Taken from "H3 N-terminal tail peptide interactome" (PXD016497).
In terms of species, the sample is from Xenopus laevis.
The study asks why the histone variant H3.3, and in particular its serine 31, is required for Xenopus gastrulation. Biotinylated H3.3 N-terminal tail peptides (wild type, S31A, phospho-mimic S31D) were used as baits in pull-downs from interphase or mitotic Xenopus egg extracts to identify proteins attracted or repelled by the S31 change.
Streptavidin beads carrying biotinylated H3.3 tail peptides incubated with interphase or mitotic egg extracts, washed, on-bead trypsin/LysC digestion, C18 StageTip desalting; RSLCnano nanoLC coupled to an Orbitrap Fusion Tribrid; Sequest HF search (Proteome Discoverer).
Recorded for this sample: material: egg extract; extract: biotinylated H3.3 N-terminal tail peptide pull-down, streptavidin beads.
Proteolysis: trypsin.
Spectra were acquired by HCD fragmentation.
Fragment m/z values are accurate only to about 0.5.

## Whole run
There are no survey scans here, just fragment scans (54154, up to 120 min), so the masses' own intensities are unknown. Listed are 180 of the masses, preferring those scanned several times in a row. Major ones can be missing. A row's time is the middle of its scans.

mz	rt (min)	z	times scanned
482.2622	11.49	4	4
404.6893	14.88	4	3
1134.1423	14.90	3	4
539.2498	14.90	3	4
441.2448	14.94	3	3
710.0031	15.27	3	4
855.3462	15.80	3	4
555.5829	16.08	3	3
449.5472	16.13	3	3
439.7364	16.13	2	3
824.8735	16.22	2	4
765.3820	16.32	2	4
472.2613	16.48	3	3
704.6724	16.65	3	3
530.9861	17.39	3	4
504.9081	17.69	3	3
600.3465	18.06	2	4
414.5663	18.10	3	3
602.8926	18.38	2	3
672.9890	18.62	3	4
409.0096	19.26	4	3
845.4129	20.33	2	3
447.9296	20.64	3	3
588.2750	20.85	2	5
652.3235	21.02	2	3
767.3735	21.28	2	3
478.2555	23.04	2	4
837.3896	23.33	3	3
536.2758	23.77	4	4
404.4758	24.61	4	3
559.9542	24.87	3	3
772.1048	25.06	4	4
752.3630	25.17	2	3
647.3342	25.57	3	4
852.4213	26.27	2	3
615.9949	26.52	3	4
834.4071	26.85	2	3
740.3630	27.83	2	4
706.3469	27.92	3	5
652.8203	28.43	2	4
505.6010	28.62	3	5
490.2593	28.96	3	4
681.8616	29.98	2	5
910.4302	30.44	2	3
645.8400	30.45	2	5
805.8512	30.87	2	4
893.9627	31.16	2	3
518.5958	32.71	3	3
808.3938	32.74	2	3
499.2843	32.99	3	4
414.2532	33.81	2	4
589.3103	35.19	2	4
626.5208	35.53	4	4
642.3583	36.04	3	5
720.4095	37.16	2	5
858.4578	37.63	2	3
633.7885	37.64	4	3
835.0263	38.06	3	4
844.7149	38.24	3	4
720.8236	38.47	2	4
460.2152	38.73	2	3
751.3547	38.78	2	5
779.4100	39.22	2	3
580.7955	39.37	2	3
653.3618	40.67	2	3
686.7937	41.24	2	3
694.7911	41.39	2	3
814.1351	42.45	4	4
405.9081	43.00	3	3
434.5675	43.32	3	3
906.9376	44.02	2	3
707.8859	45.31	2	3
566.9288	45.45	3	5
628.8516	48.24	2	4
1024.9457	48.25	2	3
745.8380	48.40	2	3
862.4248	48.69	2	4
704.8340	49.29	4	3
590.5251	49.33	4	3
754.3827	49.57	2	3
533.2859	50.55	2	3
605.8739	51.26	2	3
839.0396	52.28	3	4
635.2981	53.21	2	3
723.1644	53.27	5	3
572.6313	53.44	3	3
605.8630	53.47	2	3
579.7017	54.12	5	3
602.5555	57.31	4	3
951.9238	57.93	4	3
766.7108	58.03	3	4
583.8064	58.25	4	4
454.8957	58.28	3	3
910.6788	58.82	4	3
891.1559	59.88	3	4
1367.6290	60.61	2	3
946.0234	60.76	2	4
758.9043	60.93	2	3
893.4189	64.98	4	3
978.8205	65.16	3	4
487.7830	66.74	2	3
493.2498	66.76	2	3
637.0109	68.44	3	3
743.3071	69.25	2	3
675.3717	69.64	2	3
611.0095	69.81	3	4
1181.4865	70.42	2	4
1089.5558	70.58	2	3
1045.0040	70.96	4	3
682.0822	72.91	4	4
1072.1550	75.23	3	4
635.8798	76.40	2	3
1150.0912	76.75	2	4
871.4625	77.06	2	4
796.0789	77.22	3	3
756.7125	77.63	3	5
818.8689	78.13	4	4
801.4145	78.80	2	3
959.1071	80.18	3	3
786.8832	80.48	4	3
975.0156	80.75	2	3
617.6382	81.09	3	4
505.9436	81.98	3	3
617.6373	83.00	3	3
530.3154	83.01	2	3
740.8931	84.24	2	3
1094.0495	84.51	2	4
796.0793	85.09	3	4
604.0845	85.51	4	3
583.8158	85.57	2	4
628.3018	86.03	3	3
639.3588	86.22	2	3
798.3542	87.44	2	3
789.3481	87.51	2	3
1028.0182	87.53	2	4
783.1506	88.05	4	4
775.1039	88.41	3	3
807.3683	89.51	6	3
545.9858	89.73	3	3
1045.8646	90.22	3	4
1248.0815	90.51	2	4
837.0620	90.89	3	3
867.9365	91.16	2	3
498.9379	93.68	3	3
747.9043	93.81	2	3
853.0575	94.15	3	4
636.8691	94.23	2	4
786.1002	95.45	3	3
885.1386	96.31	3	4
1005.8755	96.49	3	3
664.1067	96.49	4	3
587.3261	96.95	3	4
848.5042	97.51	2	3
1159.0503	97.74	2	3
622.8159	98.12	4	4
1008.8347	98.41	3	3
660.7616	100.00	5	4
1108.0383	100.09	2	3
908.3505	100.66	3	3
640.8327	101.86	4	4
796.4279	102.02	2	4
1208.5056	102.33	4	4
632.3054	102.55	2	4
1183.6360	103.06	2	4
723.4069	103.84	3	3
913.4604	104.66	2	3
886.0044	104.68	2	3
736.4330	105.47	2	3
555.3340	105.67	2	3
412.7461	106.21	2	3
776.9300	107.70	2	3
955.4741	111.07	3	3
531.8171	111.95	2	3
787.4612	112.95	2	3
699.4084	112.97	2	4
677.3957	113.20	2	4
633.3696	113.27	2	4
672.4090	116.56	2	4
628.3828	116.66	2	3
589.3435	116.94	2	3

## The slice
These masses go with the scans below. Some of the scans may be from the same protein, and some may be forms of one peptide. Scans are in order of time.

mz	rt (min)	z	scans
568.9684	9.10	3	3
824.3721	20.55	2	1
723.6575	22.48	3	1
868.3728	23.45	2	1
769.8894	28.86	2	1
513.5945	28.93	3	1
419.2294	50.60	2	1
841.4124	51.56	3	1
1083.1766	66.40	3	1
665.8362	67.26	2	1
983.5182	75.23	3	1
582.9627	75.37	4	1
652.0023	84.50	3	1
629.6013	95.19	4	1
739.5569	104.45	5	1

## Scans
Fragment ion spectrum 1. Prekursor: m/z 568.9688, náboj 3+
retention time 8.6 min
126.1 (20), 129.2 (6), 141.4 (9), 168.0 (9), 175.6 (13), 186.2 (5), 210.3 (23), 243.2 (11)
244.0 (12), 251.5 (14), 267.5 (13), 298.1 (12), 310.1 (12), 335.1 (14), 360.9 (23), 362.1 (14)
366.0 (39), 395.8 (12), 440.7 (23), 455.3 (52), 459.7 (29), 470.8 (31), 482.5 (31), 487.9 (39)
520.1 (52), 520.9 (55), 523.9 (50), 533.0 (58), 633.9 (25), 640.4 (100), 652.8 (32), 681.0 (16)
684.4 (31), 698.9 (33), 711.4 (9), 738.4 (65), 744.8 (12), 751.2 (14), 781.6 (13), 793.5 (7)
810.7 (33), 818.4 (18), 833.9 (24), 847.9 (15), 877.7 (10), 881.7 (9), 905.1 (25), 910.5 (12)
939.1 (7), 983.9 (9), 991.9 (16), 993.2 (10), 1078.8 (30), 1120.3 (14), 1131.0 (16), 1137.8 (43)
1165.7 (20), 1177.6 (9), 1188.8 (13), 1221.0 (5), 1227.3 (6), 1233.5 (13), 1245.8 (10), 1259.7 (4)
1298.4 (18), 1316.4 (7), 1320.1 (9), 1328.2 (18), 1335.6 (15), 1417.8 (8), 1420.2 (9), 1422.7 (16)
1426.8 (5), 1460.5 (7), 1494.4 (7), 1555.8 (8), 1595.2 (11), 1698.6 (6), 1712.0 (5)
Assignments: no assignments
First choice: unknown

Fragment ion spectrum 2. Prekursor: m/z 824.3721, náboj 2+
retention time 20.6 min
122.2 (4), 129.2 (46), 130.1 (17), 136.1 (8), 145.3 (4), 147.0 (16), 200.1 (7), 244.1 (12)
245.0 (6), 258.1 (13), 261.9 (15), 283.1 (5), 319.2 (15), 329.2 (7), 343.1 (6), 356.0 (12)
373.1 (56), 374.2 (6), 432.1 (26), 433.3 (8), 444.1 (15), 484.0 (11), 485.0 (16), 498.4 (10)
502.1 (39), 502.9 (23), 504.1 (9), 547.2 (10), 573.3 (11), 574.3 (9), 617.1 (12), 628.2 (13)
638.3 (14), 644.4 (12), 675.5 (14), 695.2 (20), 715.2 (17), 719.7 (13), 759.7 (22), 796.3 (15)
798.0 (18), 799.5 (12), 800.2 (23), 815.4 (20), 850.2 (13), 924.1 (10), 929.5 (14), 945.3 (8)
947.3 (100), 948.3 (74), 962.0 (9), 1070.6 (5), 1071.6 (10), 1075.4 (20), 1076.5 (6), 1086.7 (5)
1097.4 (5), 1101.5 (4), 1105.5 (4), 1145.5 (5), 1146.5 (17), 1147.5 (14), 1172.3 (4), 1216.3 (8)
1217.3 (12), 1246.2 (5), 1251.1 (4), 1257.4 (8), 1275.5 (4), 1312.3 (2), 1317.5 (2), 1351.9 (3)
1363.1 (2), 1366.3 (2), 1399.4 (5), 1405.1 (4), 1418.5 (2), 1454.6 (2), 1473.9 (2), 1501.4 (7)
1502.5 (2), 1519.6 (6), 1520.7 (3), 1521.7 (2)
Assignments:
y9	947.3
y9 iso1	948.3
b3	373.1
y1-H2O	129.2
b4	502.1
y4	432.1
y14²⁺	759.7
parent-H2O²⁺	815.4
y10	1075.4
b7	798.0
y11	1146.5
b4-NH3	485.0
y1	147.0
y2	261.9
y3	319.2
y11 iso1	1147.5
y12²⁺	638.3
y8	850.2
b3-NH3	356.0
y2-H2O	244.1
b4-H2O	484.0
b5	573.3
y5	547.2
b11	1216.3
y12-H2O	1257.4
y4 iso1	433.3
b14	1501.4
b3 iso1	374.2
y10 iso1	1076.5
y12	1275.5
b10	1101.5
b12-NH3	1312.3
b14 iso1	1502.5
First choice: [Acetyl]-SDQEAKPSSEDLGDK, probability 99%
Source protein: Small ubiquitin-related modifier 1-A (sumo1-a, O57686) (or a close relative)

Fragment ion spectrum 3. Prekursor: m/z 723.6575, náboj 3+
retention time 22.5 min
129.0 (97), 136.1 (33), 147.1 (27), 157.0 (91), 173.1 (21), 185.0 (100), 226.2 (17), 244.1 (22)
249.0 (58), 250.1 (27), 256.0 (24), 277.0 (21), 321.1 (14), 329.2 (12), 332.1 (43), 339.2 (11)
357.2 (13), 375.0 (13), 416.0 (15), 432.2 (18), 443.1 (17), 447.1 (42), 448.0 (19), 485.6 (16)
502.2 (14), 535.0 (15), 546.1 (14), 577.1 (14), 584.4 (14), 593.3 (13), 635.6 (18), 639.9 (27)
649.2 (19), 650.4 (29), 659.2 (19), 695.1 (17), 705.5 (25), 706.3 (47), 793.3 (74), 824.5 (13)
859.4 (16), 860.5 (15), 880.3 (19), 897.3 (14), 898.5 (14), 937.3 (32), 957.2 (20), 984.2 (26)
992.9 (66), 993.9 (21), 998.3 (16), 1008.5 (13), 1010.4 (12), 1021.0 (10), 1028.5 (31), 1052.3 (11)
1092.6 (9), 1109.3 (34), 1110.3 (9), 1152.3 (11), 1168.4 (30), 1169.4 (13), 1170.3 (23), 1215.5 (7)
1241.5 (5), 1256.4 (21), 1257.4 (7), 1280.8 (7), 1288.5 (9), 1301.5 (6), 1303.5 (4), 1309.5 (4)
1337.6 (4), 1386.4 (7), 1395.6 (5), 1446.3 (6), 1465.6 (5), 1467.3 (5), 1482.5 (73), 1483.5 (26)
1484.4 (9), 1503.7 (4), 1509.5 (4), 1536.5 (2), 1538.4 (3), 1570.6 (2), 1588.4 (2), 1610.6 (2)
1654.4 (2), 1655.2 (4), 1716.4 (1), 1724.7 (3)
Assignments:
b2	185.0
y1-H2O	129.0
a2	157.0
y8	793.3
y15	1482.5
y20²⁺	992.9
y7	706.3
y3	332.1
y4	447.1
y12	1109.3
y10	937.3
y21²⁺	1028.5
y1	147.1
y15 iso1	1483.5
b3	256.0
y13	1256.4
y19²⁺	957.2
y9	880.3
y6	649.2
y12-H2O²⁺	546.1
b4	357.2
b4-H2O	339.2
y11	1052.3
y12 iso1	1110.3
b12-NH3	1215.5
y13 iso1	1257.4
b16-NH3	1503.7
y16	1610.6
First choice: LAATSDKPEFGDGSSGSDDGQK, probability 99%
Source protein: Centrosomal protein 192kDa L homeolog isoform X1 (cep192.L, A0A8J1KYQ7)

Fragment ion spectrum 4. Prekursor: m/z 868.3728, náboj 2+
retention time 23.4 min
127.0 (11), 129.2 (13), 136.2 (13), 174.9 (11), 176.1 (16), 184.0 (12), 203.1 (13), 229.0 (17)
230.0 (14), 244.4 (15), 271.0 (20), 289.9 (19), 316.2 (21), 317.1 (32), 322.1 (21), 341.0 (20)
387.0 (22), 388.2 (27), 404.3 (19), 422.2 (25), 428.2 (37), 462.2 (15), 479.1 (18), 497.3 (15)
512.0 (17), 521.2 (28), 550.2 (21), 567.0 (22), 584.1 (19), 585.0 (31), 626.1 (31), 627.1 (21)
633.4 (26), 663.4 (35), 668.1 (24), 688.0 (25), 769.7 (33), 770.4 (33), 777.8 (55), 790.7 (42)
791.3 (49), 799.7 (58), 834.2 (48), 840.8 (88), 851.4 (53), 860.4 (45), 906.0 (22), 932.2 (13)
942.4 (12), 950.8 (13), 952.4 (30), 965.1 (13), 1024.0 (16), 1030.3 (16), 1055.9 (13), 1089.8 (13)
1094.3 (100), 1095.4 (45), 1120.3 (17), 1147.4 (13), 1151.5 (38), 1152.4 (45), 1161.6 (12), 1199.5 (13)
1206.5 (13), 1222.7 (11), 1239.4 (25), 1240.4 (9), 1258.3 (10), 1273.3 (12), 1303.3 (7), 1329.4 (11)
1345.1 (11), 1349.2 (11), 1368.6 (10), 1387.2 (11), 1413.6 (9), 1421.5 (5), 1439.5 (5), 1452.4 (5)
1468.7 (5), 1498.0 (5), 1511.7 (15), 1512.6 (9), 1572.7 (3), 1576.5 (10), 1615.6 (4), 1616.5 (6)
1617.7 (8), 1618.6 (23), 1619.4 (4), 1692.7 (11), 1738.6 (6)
Assignments: no assignments
First choice: not identified

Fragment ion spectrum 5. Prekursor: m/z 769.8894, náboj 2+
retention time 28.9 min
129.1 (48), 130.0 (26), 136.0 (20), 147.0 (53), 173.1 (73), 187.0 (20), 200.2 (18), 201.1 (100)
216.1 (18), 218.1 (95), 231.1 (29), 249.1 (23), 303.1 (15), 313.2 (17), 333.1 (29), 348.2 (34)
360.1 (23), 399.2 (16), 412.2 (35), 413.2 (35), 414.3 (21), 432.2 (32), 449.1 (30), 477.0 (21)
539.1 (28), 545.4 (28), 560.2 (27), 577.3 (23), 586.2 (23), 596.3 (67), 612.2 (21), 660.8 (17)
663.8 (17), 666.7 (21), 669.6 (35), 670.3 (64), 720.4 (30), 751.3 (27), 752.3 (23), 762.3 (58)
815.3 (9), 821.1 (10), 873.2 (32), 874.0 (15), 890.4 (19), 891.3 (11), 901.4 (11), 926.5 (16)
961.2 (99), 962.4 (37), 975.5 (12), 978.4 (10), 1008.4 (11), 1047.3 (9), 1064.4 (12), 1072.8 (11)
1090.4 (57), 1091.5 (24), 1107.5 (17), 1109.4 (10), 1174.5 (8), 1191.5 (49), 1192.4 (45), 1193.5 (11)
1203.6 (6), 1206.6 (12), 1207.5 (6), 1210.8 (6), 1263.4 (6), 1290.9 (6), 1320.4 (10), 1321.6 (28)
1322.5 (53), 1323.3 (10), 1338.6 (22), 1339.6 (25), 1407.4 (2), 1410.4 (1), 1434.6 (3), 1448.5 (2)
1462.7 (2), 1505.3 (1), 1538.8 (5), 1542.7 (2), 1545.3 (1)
Assignments:
b2	201.1
y9	961.2
y2	218.1
a2	173.1
y11²⁺	596.3
y12²⁺	670.3
y7	762.3
y10	1090.4
y1	147.0
y11	1191.5
y1-H2O	129.1
y11 iso1	1192.4
y9 iso1	962.4
b3	348.2
y4	432.2
b4	449.1
y3	333.1
b12	1321.6
b5-H2O	560.2
y10 iso1	1091.5
y12	1338.6
y8	890.4
y2-H2O	200.2
b10	1107.5
b9-NH3	975.5
b11	1206.6
y8 iso1	891.3
y11-NH3	1174.5
b11 iso1	1207.5
y13-NH3	1434.6
First choice: SLFTEAQSKDVDAK, probability 99%
Source protein: Sulfotransferase (XELAEV_18026758mg, A0A974CUZ1)

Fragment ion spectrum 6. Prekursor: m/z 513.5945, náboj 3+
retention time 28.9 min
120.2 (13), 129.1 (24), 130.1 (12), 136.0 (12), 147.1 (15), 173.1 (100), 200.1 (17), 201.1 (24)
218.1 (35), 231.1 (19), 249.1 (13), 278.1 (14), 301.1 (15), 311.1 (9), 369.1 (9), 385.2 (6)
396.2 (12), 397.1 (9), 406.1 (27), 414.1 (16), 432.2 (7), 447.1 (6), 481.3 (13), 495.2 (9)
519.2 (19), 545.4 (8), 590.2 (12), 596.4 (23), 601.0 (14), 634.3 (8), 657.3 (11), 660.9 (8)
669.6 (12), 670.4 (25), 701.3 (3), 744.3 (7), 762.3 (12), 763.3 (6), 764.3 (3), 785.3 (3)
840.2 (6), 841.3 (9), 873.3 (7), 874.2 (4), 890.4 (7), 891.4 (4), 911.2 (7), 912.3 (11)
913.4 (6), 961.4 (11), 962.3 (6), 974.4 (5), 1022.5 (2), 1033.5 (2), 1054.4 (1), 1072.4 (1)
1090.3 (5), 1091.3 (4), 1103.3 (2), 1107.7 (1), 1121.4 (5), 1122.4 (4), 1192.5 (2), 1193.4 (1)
The same neutral mass as scan 5, at another charge and at about the same time. The peaks in common include that scan's b2, y1, y2, y4, y7, y8, y9 and y11²⁺.
Assignments:
a2	173.1
y2	218.1
y1-H2O	129.1
b2	201.1
y11²⁺	596.4
y2-H2O	200.1
y4-H2O	414.1
y1	147.1
F immonium	120.2
y9²⁺	481.3
y7	762.3
y9	961.4
y6-H2O	657.3
y12-H2O²⁺	660.9
y8	890.4
y4	432.2
y7-H2O	744.3
y12³⁺	447.1
y9 iso1	962.3
y7 iso1	763.3
b9-H2O	974.4
y8 iso1	891.4
First choice: SLFTEAQSKDVDAK, probability 99%
Source protein: Sulfotransferase (XELAEV_18026758mg, A0A974CUZ1)

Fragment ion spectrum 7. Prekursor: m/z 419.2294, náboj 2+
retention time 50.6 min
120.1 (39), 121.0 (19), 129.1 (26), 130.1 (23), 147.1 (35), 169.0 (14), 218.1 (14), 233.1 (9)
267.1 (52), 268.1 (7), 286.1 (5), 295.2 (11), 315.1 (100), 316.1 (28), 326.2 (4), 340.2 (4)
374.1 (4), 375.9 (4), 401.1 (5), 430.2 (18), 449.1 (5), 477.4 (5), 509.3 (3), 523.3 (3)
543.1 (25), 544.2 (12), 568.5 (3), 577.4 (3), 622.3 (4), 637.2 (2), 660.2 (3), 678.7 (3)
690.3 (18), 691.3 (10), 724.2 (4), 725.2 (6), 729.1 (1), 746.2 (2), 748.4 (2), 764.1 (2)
Assignments:
y3	315.1
a2	267.1
y1	147.1
y1-H2O	129.1
y5	543.1
y4	430.2
y6	690.3
y2	218.1
y5 iso1	544.2
b2	295.2
b4	523.3
First choice: FFIDPAK, probability 99%
Source protein: H/ACA ribonucleoprotein complex subunit (gar1.S, A0A1L8HLZ2)

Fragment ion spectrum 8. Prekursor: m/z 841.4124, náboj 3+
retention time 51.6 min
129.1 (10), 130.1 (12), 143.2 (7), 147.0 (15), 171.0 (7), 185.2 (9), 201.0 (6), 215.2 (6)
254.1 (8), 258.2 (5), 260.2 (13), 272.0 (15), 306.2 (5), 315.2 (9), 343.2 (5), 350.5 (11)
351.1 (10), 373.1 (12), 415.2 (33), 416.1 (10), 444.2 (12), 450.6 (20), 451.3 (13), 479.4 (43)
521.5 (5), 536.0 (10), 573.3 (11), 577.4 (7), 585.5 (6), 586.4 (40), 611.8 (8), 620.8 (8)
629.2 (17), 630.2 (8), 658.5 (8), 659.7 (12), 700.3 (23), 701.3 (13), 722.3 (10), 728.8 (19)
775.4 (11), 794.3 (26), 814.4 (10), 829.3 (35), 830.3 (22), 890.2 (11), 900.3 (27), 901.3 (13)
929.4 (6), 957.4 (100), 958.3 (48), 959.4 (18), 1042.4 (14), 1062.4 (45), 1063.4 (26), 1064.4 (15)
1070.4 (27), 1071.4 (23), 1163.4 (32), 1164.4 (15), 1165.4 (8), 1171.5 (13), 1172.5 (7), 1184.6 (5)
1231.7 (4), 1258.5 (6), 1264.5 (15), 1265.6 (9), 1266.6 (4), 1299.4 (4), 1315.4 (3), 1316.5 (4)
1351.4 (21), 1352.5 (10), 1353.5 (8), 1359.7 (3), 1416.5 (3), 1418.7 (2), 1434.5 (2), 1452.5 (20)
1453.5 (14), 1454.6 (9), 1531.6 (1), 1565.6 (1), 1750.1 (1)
Assignments:
b11	957.4
b11 iso1	958.3
y10	1062.4
b11²⁺	479.4
b13²⁺	586.4
b9	829.3
b9²⁺	415.2
y11	1163.4
b10	900.3
b12	1070.4
y10 iso1	1063.4
b8	700.3
b12 iso1	1071.4
b9 iso1	830.3
y13	1351.4
y14	1452.5
b10²⁺	450.6
b7	629.2
y11 iso1	1164.4
y1	147.0
y12	1264.5
y14 iso1	1453.5
b10 iso1	901.3
b8 iso1	701.3
y2	260.2
b13	1171.5
y4	444.2
y3	373.1
y5	573.3
b8²⁺	350.5
y7	775.4
y8	890.2
b12²⁺	536.0
y13 iso1	1352.5
b16-NH3²⁺ or b16-H2O²⁺	722.3
y12 iso1	1265.6
b7²⁺	315.2
b7 iso1	630.2
b14-H2O²⁺	620.8
b13-H2O²⁺	577.4
b13 iso1	1172.5
b4²⁺	201.0
b14	1258.5
a11	929.4
b15	1359.7
y14-H2O	1434.5
y15	1565.6
First choice: RATAASAAEAGITSTTGDDSDEALLK, probability 99%
Source protein: 26S proteasome non-ATPase regulatory subunit 4 (XELAEV_18042999mg, A0A974C575)

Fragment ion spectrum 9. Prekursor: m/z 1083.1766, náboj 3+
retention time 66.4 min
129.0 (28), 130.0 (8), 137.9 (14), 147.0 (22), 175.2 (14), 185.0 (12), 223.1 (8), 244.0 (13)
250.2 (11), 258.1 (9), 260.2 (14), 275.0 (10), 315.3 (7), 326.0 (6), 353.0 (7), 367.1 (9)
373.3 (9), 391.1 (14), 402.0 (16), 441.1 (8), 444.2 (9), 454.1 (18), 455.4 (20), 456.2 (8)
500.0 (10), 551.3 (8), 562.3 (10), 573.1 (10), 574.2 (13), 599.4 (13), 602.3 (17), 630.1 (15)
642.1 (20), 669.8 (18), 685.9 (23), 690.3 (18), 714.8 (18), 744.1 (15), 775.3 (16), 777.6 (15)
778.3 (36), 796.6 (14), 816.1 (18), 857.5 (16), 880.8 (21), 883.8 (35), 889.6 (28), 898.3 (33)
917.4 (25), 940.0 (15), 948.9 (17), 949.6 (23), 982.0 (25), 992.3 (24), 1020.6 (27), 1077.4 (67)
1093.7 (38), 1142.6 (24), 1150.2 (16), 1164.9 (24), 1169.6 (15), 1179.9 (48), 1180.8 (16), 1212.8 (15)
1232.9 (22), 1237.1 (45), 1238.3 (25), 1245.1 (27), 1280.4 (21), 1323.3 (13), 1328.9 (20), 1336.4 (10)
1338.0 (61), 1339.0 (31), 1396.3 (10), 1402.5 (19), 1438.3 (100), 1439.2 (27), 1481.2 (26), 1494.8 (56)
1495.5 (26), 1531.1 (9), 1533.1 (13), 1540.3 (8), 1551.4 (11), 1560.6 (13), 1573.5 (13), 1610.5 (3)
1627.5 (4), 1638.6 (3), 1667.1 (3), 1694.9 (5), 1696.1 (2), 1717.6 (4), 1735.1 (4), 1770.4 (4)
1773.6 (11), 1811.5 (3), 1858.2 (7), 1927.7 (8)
Relative to scan 8, the neutral mass is about 725.29 Da heavier. Shared peaks include scan 8's y1, y2, y3, y4 and y7. Moved by the same mass, divided by the ion's charge: scan 8's b9²⁺ to 778.3 (b15²⁺ here), b12²⁺ to 898.3 (b18²⁺ here), b13²⁺ to 948.9 (b19²⁺ here).
Assignments:
b29²⁺	1438.3
parent-H2O³⁺	1077.4
b27²⁺	1338.0
b30²⁺	1494.8
b24²⁺	1179.9
b25²⁺	1237.1
b22²⁺	1093.7
b15²⁺	778.3
b18²⁺	898.3
b18-H2O²⁺	889.6
y1-H2O	129.0
y28³⁺	917.4
y1	147.0
b28²⁺	1402.5
b19²⁺	948.9
y7	775.3
b19-H2O²⁺	940.0
y2	260.2
b31²⁺	1551.4
y3	373.3
y4	444.2
b2-H2O or y4²⁺	223.1
b3-NH3	353.0
First choice: [Gln->pyro-Glu]-QEEEARRATAASAAEAGITSTTGDDSDEALLK, probability 90%
Source protein: 26S proteasome non-ATPase regulatory subunit 4 (XELAEV_18042999mg, A0A974C575)

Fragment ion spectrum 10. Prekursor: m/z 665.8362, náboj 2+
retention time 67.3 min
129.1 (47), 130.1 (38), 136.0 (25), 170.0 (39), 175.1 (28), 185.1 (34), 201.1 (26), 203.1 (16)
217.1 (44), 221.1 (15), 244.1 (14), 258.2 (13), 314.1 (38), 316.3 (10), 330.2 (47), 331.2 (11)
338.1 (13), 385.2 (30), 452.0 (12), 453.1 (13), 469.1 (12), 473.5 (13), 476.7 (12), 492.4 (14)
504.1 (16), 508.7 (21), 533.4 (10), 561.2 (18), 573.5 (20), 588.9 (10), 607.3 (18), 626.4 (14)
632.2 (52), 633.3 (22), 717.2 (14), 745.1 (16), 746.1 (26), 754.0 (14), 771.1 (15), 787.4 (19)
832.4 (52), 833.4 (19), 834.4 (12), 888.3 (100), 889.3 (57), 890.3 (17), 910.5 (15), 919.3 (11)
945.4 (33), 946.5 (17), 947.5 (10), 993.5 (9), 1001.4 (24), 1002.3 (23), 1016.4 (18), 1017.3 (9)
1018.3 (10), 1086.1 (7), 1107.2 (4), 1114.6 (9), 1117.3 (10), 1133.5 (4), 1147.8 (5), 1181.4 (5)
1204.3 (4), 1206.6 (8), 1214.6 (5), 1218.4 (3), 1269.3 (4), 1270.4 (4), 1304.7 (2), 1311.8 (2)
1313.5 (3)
Assignments:
y7	888.3
y7 iso1	889.3
b3	330.2
b2	217.1
y6-H2O²⁺	385.2
y1	175.1
Y immonium	136.0
y8	1001.4
y6	787.4
y8-H2O²⁺	492.4
y2	338.1
b9	993.5
y9	1114.6
First choice: TDLITTSFNYR, probability 99%
Source protein: Phosphorylated adapter RNA export protein (XELAEV_18010737mg, A0A974DX95)

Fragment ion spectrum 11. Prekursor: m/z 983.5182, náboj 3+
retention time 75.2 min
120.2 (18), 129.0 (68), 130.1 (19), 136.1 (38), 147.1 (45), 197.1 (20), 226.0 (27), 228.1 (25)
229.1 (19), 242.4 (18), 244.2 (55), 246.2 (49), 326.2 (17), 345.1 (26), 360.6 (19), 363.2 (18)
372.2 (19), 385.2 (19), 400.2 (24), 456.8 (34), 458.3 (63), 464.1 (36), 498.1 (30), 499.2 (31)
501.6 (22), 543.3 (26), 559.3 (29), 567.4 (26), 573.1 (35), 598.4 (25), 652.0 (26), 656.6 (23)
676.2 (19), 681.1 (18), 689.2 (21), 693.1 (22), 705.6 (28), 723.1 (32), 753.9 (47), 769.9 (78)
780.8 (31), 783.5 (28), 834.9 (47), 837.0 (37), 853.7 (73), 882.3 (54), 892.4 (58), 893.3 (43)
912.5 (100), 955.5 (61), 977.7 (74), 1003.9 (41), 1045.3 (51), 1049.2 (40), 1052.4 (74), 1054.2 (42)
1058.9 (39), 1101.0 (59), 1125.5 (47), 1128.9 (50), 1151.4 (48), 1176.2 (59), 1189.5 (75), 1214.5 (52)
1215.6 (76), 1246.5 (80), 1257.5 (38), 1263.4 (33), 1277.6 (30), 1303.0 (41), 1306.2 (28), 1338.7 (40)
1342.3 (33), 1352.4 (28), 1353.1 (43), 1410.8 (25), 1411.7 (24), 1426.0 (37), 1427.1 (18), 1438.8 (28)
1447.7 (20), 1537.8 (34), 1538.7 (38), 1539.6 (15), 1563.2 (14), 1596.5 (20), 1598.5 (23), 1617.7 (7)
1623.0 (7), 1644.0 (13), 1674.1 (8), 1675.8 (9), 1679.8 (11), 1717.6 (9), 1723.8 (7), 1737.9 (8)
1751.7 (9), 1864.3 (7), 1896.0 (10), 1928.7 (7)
Assignments:
y25³⁺	912.5
b23²⁺	1246.5
y14²⁺	769.9
parent-H2O³⁺	977.7
y1-H2O	129.0
y4	458.3
y21²⁺	1176.2
y8	892.4
a3	244.2
b11	1214.5
y2	246.2
y1	147.1
y8 iso1	893.3
b24²⁺	1303.0
y14	1538.7
Y immonium	136.1
b5	499.2
b25²⁺	1352.4
b20³⁺ or b13²⁺	705.6
y3	345.1
b13	1410.8
y2-H2O	228.1
b6	598.4
b13 iso1	1411.7
b12²⁺	656.6
b2-H2O	197.1
y14 iso1	1539.6
b18	1928.7
First choice: VDGNLVVRPYTPVSSDDNKGYVDLVVK, probability 99%
Source protein: NADH-cytochrome b5 reductase (cyb5r3.L, Q7ZX29)

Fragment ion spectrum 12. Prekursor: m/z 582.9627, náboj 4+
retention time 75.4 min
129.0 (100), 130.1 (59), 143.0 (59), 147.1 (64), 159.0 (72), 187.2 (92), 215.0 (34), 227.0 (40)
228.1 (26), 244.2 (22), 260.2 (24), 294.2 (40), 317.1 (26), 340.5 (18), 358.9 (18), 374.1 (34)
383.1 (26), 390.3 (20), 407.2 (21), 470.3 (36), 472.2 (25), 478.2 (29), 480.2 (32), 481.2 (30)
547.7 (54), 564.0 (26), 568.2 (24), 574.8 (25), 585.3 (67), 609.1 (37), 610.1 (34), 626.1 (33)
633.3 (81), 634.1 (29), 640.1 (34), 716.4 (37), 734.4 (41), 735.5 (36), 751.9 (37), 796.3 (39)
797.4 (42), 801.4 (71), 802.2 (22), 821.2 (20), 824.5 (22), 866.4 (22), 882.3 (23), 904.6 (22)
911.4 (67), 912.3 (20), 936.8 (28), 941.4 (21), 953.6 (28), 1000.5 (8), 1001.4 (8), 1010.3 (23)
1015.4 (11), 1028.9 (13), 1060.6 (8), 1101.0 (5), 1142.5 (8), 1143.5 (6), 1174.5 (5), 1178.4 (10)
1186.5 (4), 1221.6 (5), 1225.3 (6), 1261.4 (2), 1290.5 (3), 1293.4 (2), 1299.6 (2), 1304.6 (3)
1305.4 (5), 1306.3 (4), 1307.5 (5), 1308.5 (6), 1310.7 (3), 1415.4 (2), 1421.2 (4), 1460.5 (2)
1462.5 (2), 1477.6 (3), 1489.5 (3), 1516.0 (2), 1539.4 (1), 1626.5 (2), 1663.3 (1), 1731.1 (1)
Assignments: no assignments
First choice: unidentified

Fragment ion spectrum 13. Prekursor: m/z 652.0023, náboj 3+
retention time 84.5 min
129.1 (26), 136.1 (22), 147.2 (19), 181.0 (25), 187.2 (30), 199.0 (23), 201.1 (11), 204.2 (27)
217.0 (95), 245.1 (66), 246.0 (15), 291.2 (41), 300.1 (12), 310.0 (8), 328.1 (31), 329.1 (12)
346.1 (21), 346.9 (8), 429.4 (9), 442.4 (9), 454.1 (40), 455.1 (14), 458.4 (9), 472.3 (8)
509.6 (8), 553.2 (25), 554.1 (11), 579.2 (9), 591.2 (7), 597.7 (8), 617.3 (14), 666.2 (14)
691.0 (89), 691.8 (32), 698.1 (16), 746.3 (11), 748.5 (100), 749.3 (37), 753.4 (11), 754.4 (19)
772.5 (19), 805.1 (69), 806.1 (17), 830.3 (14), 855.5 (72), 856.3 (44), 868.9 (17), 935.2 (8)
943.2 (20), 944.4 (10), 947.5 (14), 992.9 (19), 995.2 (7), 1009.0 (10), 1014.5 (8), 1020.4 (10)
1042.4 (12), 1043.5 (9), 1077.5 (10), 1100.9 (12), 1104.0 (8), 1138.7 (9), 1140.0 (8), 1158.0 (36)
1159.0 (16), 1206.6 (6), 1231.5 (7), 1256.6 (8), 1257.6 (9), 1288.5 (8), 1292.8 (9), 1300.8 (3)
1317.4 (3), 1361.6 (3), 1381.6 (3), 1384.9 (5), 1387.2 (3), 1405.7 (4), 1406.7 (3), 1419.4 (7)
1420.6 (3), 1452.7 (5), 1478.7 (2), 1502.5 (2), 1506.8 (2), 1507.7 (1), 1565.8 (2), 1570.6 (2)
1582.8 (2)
Assignments:
y14²⁺	748.5
a2	217.0
y13²⁺	691.0
y16²⁺	855.5
y15²⁺	805.1
b2	245.1
y3	291.2
y4	454.1
b3-H2O	328.1
y2-NH3	187.2
y2	204.2
y1-H2O	129.1
y5	553.2
Y immonium	136.1
b3	346.1
y1	147.2
y4 iso1	455.1
y12²⁺	617.3
y5 iso1	554.1
y11	1077.5
b9-NH3	1014.5
b12	1288.5
First choice: DETIDFRGPSGLLVYSGK, probability 99%
Source protein: NADH-cytochrome b5 reductase (cyb5r3.L, Q7ZX29)

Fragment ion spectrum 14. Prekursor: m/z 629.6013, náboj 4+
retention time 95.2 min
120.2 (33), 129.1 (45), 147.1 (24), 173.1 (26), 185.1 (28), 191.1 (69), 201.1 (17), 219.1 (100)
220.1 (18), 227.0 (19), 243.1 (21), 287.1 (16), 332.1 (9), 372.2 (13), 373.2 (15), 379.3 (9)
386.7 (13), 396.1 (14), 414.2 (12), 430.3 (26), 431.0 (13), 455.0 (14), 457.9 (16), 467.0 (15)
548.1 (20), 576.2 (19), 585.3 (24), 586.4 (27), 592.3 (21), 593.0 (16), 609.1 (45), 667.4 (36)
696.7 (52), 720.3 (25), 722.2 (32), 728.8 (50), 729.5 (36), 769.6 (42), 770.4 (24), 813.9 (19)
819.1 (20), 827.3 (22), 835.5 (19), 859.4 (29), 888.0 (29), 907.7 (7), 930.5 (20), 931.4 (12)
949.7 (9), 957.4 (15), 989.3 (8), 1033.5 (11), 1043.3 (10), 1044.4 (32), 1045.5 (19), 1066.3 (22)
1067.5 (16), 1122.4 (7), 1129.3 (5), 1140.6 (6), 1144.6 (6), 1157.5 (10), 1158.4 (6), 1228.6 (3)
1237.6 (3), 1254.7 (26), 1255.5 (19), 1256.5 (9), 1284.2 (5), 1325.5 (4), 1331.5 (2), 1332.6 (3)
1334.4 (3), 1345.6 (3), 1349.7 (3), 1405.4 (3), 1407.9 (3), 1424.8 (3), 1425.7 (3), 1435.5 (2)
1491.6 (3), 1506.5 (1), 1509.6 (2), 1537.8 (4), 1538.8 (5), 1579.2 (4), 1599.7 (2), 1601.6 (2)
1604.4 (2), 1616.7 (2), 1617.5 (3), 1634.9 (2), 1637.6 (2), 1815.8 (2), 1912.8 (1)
Assignments:
b2	219.1
a2	191.1
y19³⁺	696.7
y20³⁺ or b20³⁺	728.8
y5	609.1
y14²⁺	769.6
y18³⁺	667.4
F immonium	120.2
y6	722.2
y9	1044.4
y16²⁺	888.0
y7	859.4
y7²⁺	430.3
y11	1254.7
a6	585.3
y5-NH3 or y16³⁺	592.3
y15²⁺	819.1
y9 iso1	1045.5
y11 iso1	1255.5
b2-H2O	201.1
y10	1157.5
b3	332.1
y10 iso1	1158.4
y14 iso1	1538.8
y14	1537.8
y11-NH3	1237.6
y13	1424.8
y12-H2O	1349.7
First choice: FALPSPEHVLGLPIGQHIYLSAR, probability 99%
Source protein: NADH-cytochrome b5 reductase (cyb5r3.L, Q7ZX29)

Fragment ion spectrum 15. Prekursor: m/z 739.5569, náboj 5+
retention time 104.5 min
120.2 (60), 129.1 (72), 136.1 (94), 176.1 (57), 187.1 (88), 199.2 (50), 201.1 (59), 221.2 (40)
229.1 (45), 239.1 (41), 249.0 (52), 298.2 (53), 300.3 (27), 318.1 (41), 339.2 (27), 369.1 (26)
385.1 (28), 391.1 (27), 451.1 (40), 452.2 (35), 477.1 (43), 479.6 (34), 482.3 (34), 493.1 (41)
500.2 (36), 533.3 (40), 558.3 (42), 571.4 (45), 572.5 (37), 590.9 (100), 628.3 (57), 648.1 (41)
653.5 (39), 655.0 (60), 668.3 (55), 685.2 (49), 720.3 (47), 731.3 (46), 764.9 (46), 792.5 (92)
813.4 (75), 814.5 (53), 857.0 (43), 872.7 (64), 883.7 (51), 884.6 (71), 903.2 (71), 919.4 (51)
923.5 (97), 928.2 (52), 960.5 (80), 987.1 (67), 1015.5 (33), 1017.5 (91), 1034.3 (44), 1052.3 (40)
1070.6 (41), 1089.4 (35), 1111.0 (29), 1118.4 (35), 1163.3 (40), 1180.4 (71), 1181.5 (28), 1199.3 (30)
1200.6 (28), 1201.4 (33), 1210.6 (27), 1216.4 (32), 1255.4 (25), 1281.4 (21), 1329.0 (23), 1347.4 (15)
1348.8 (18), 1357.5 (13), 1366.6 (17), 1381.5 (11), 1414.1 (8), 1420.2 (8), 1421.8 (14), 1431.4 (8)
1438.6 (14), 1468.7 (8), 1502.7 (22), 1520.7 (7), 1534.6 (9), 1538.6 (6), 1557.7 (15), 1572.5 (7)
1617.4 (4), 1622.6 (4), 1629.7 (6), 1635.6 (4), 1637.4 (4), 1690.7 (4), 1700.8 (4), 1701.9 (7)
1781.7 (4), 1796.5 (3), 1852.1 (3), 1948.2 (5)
Assignments: no assignments
First choice: unknown

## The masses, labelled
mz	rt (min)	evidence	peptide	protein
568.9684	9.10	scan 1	no label	-
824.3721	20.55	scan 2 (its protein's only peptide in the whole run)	[Acetyl]-SDQEAKPSSEDLGDK	sumo1-a (or a close relative) (rests on one peptide)
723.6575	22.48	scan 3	LAATSDKPEFGDGSSGSDDGQK	cep192.L
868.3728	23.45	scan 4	no label	-
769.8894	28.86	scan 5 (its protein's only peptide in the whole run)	SLFTEAQSKDVDAK	Sulfotransferase (A0A974CUZ1) (rests on one peptide)
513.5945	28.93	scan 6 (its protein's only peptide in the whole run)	SLFTEAQSKDVDAK	Sulfotransferase (A0A974CUZ1) (rests on one peptide)
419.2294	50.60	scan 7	FFIDPAK	gar1.S
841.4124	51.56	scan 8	RATAASAAEAGITSTTGDDSDEALLK	26S proteasome non-ATPase regulatory subunit 4 (A0A974C575)
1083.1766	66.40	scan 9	[Gln->pyro-Glu]-QEEEARRATAASAAEAGITSTTGDDSDEALLK	26S proteasome non-ATPase regulatory subunit 4 (A0A974C575)
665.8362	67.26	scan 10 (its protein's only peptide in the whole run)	TDLITTSFNYR	Phosphorylated adapter RNA export protein (A0A974DX95) (rests on one peptide)
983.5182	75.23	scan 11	VDGNLVVRPYTPVSSDDNKGYVDLVVK	cyb5r3.L
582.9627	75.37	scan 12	no label	-
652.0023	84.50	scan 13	DETIDFRGPSGLLVYSGK	cyb5r3.L
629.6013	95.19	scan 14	FALPSPEHVLGLPIGQHIYLSAR	cyb5r3.L
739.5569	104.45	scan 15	no label	-

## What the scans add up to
- Scans 8 and 9: 2 peptides of 26S proteasome non-ATPase regulatory subunit 4 (XELAEV_18042999mg, A0A974C575). These scans cover residues 490-521 of its 635 residues.
- Scans 11, 13 and 14: 3 peptides of NADH-cytochrome b5 reductase (cyb5r3.L, Q7ZX29). These scans cover residues 62-111 and 137-154 of its 301 residues.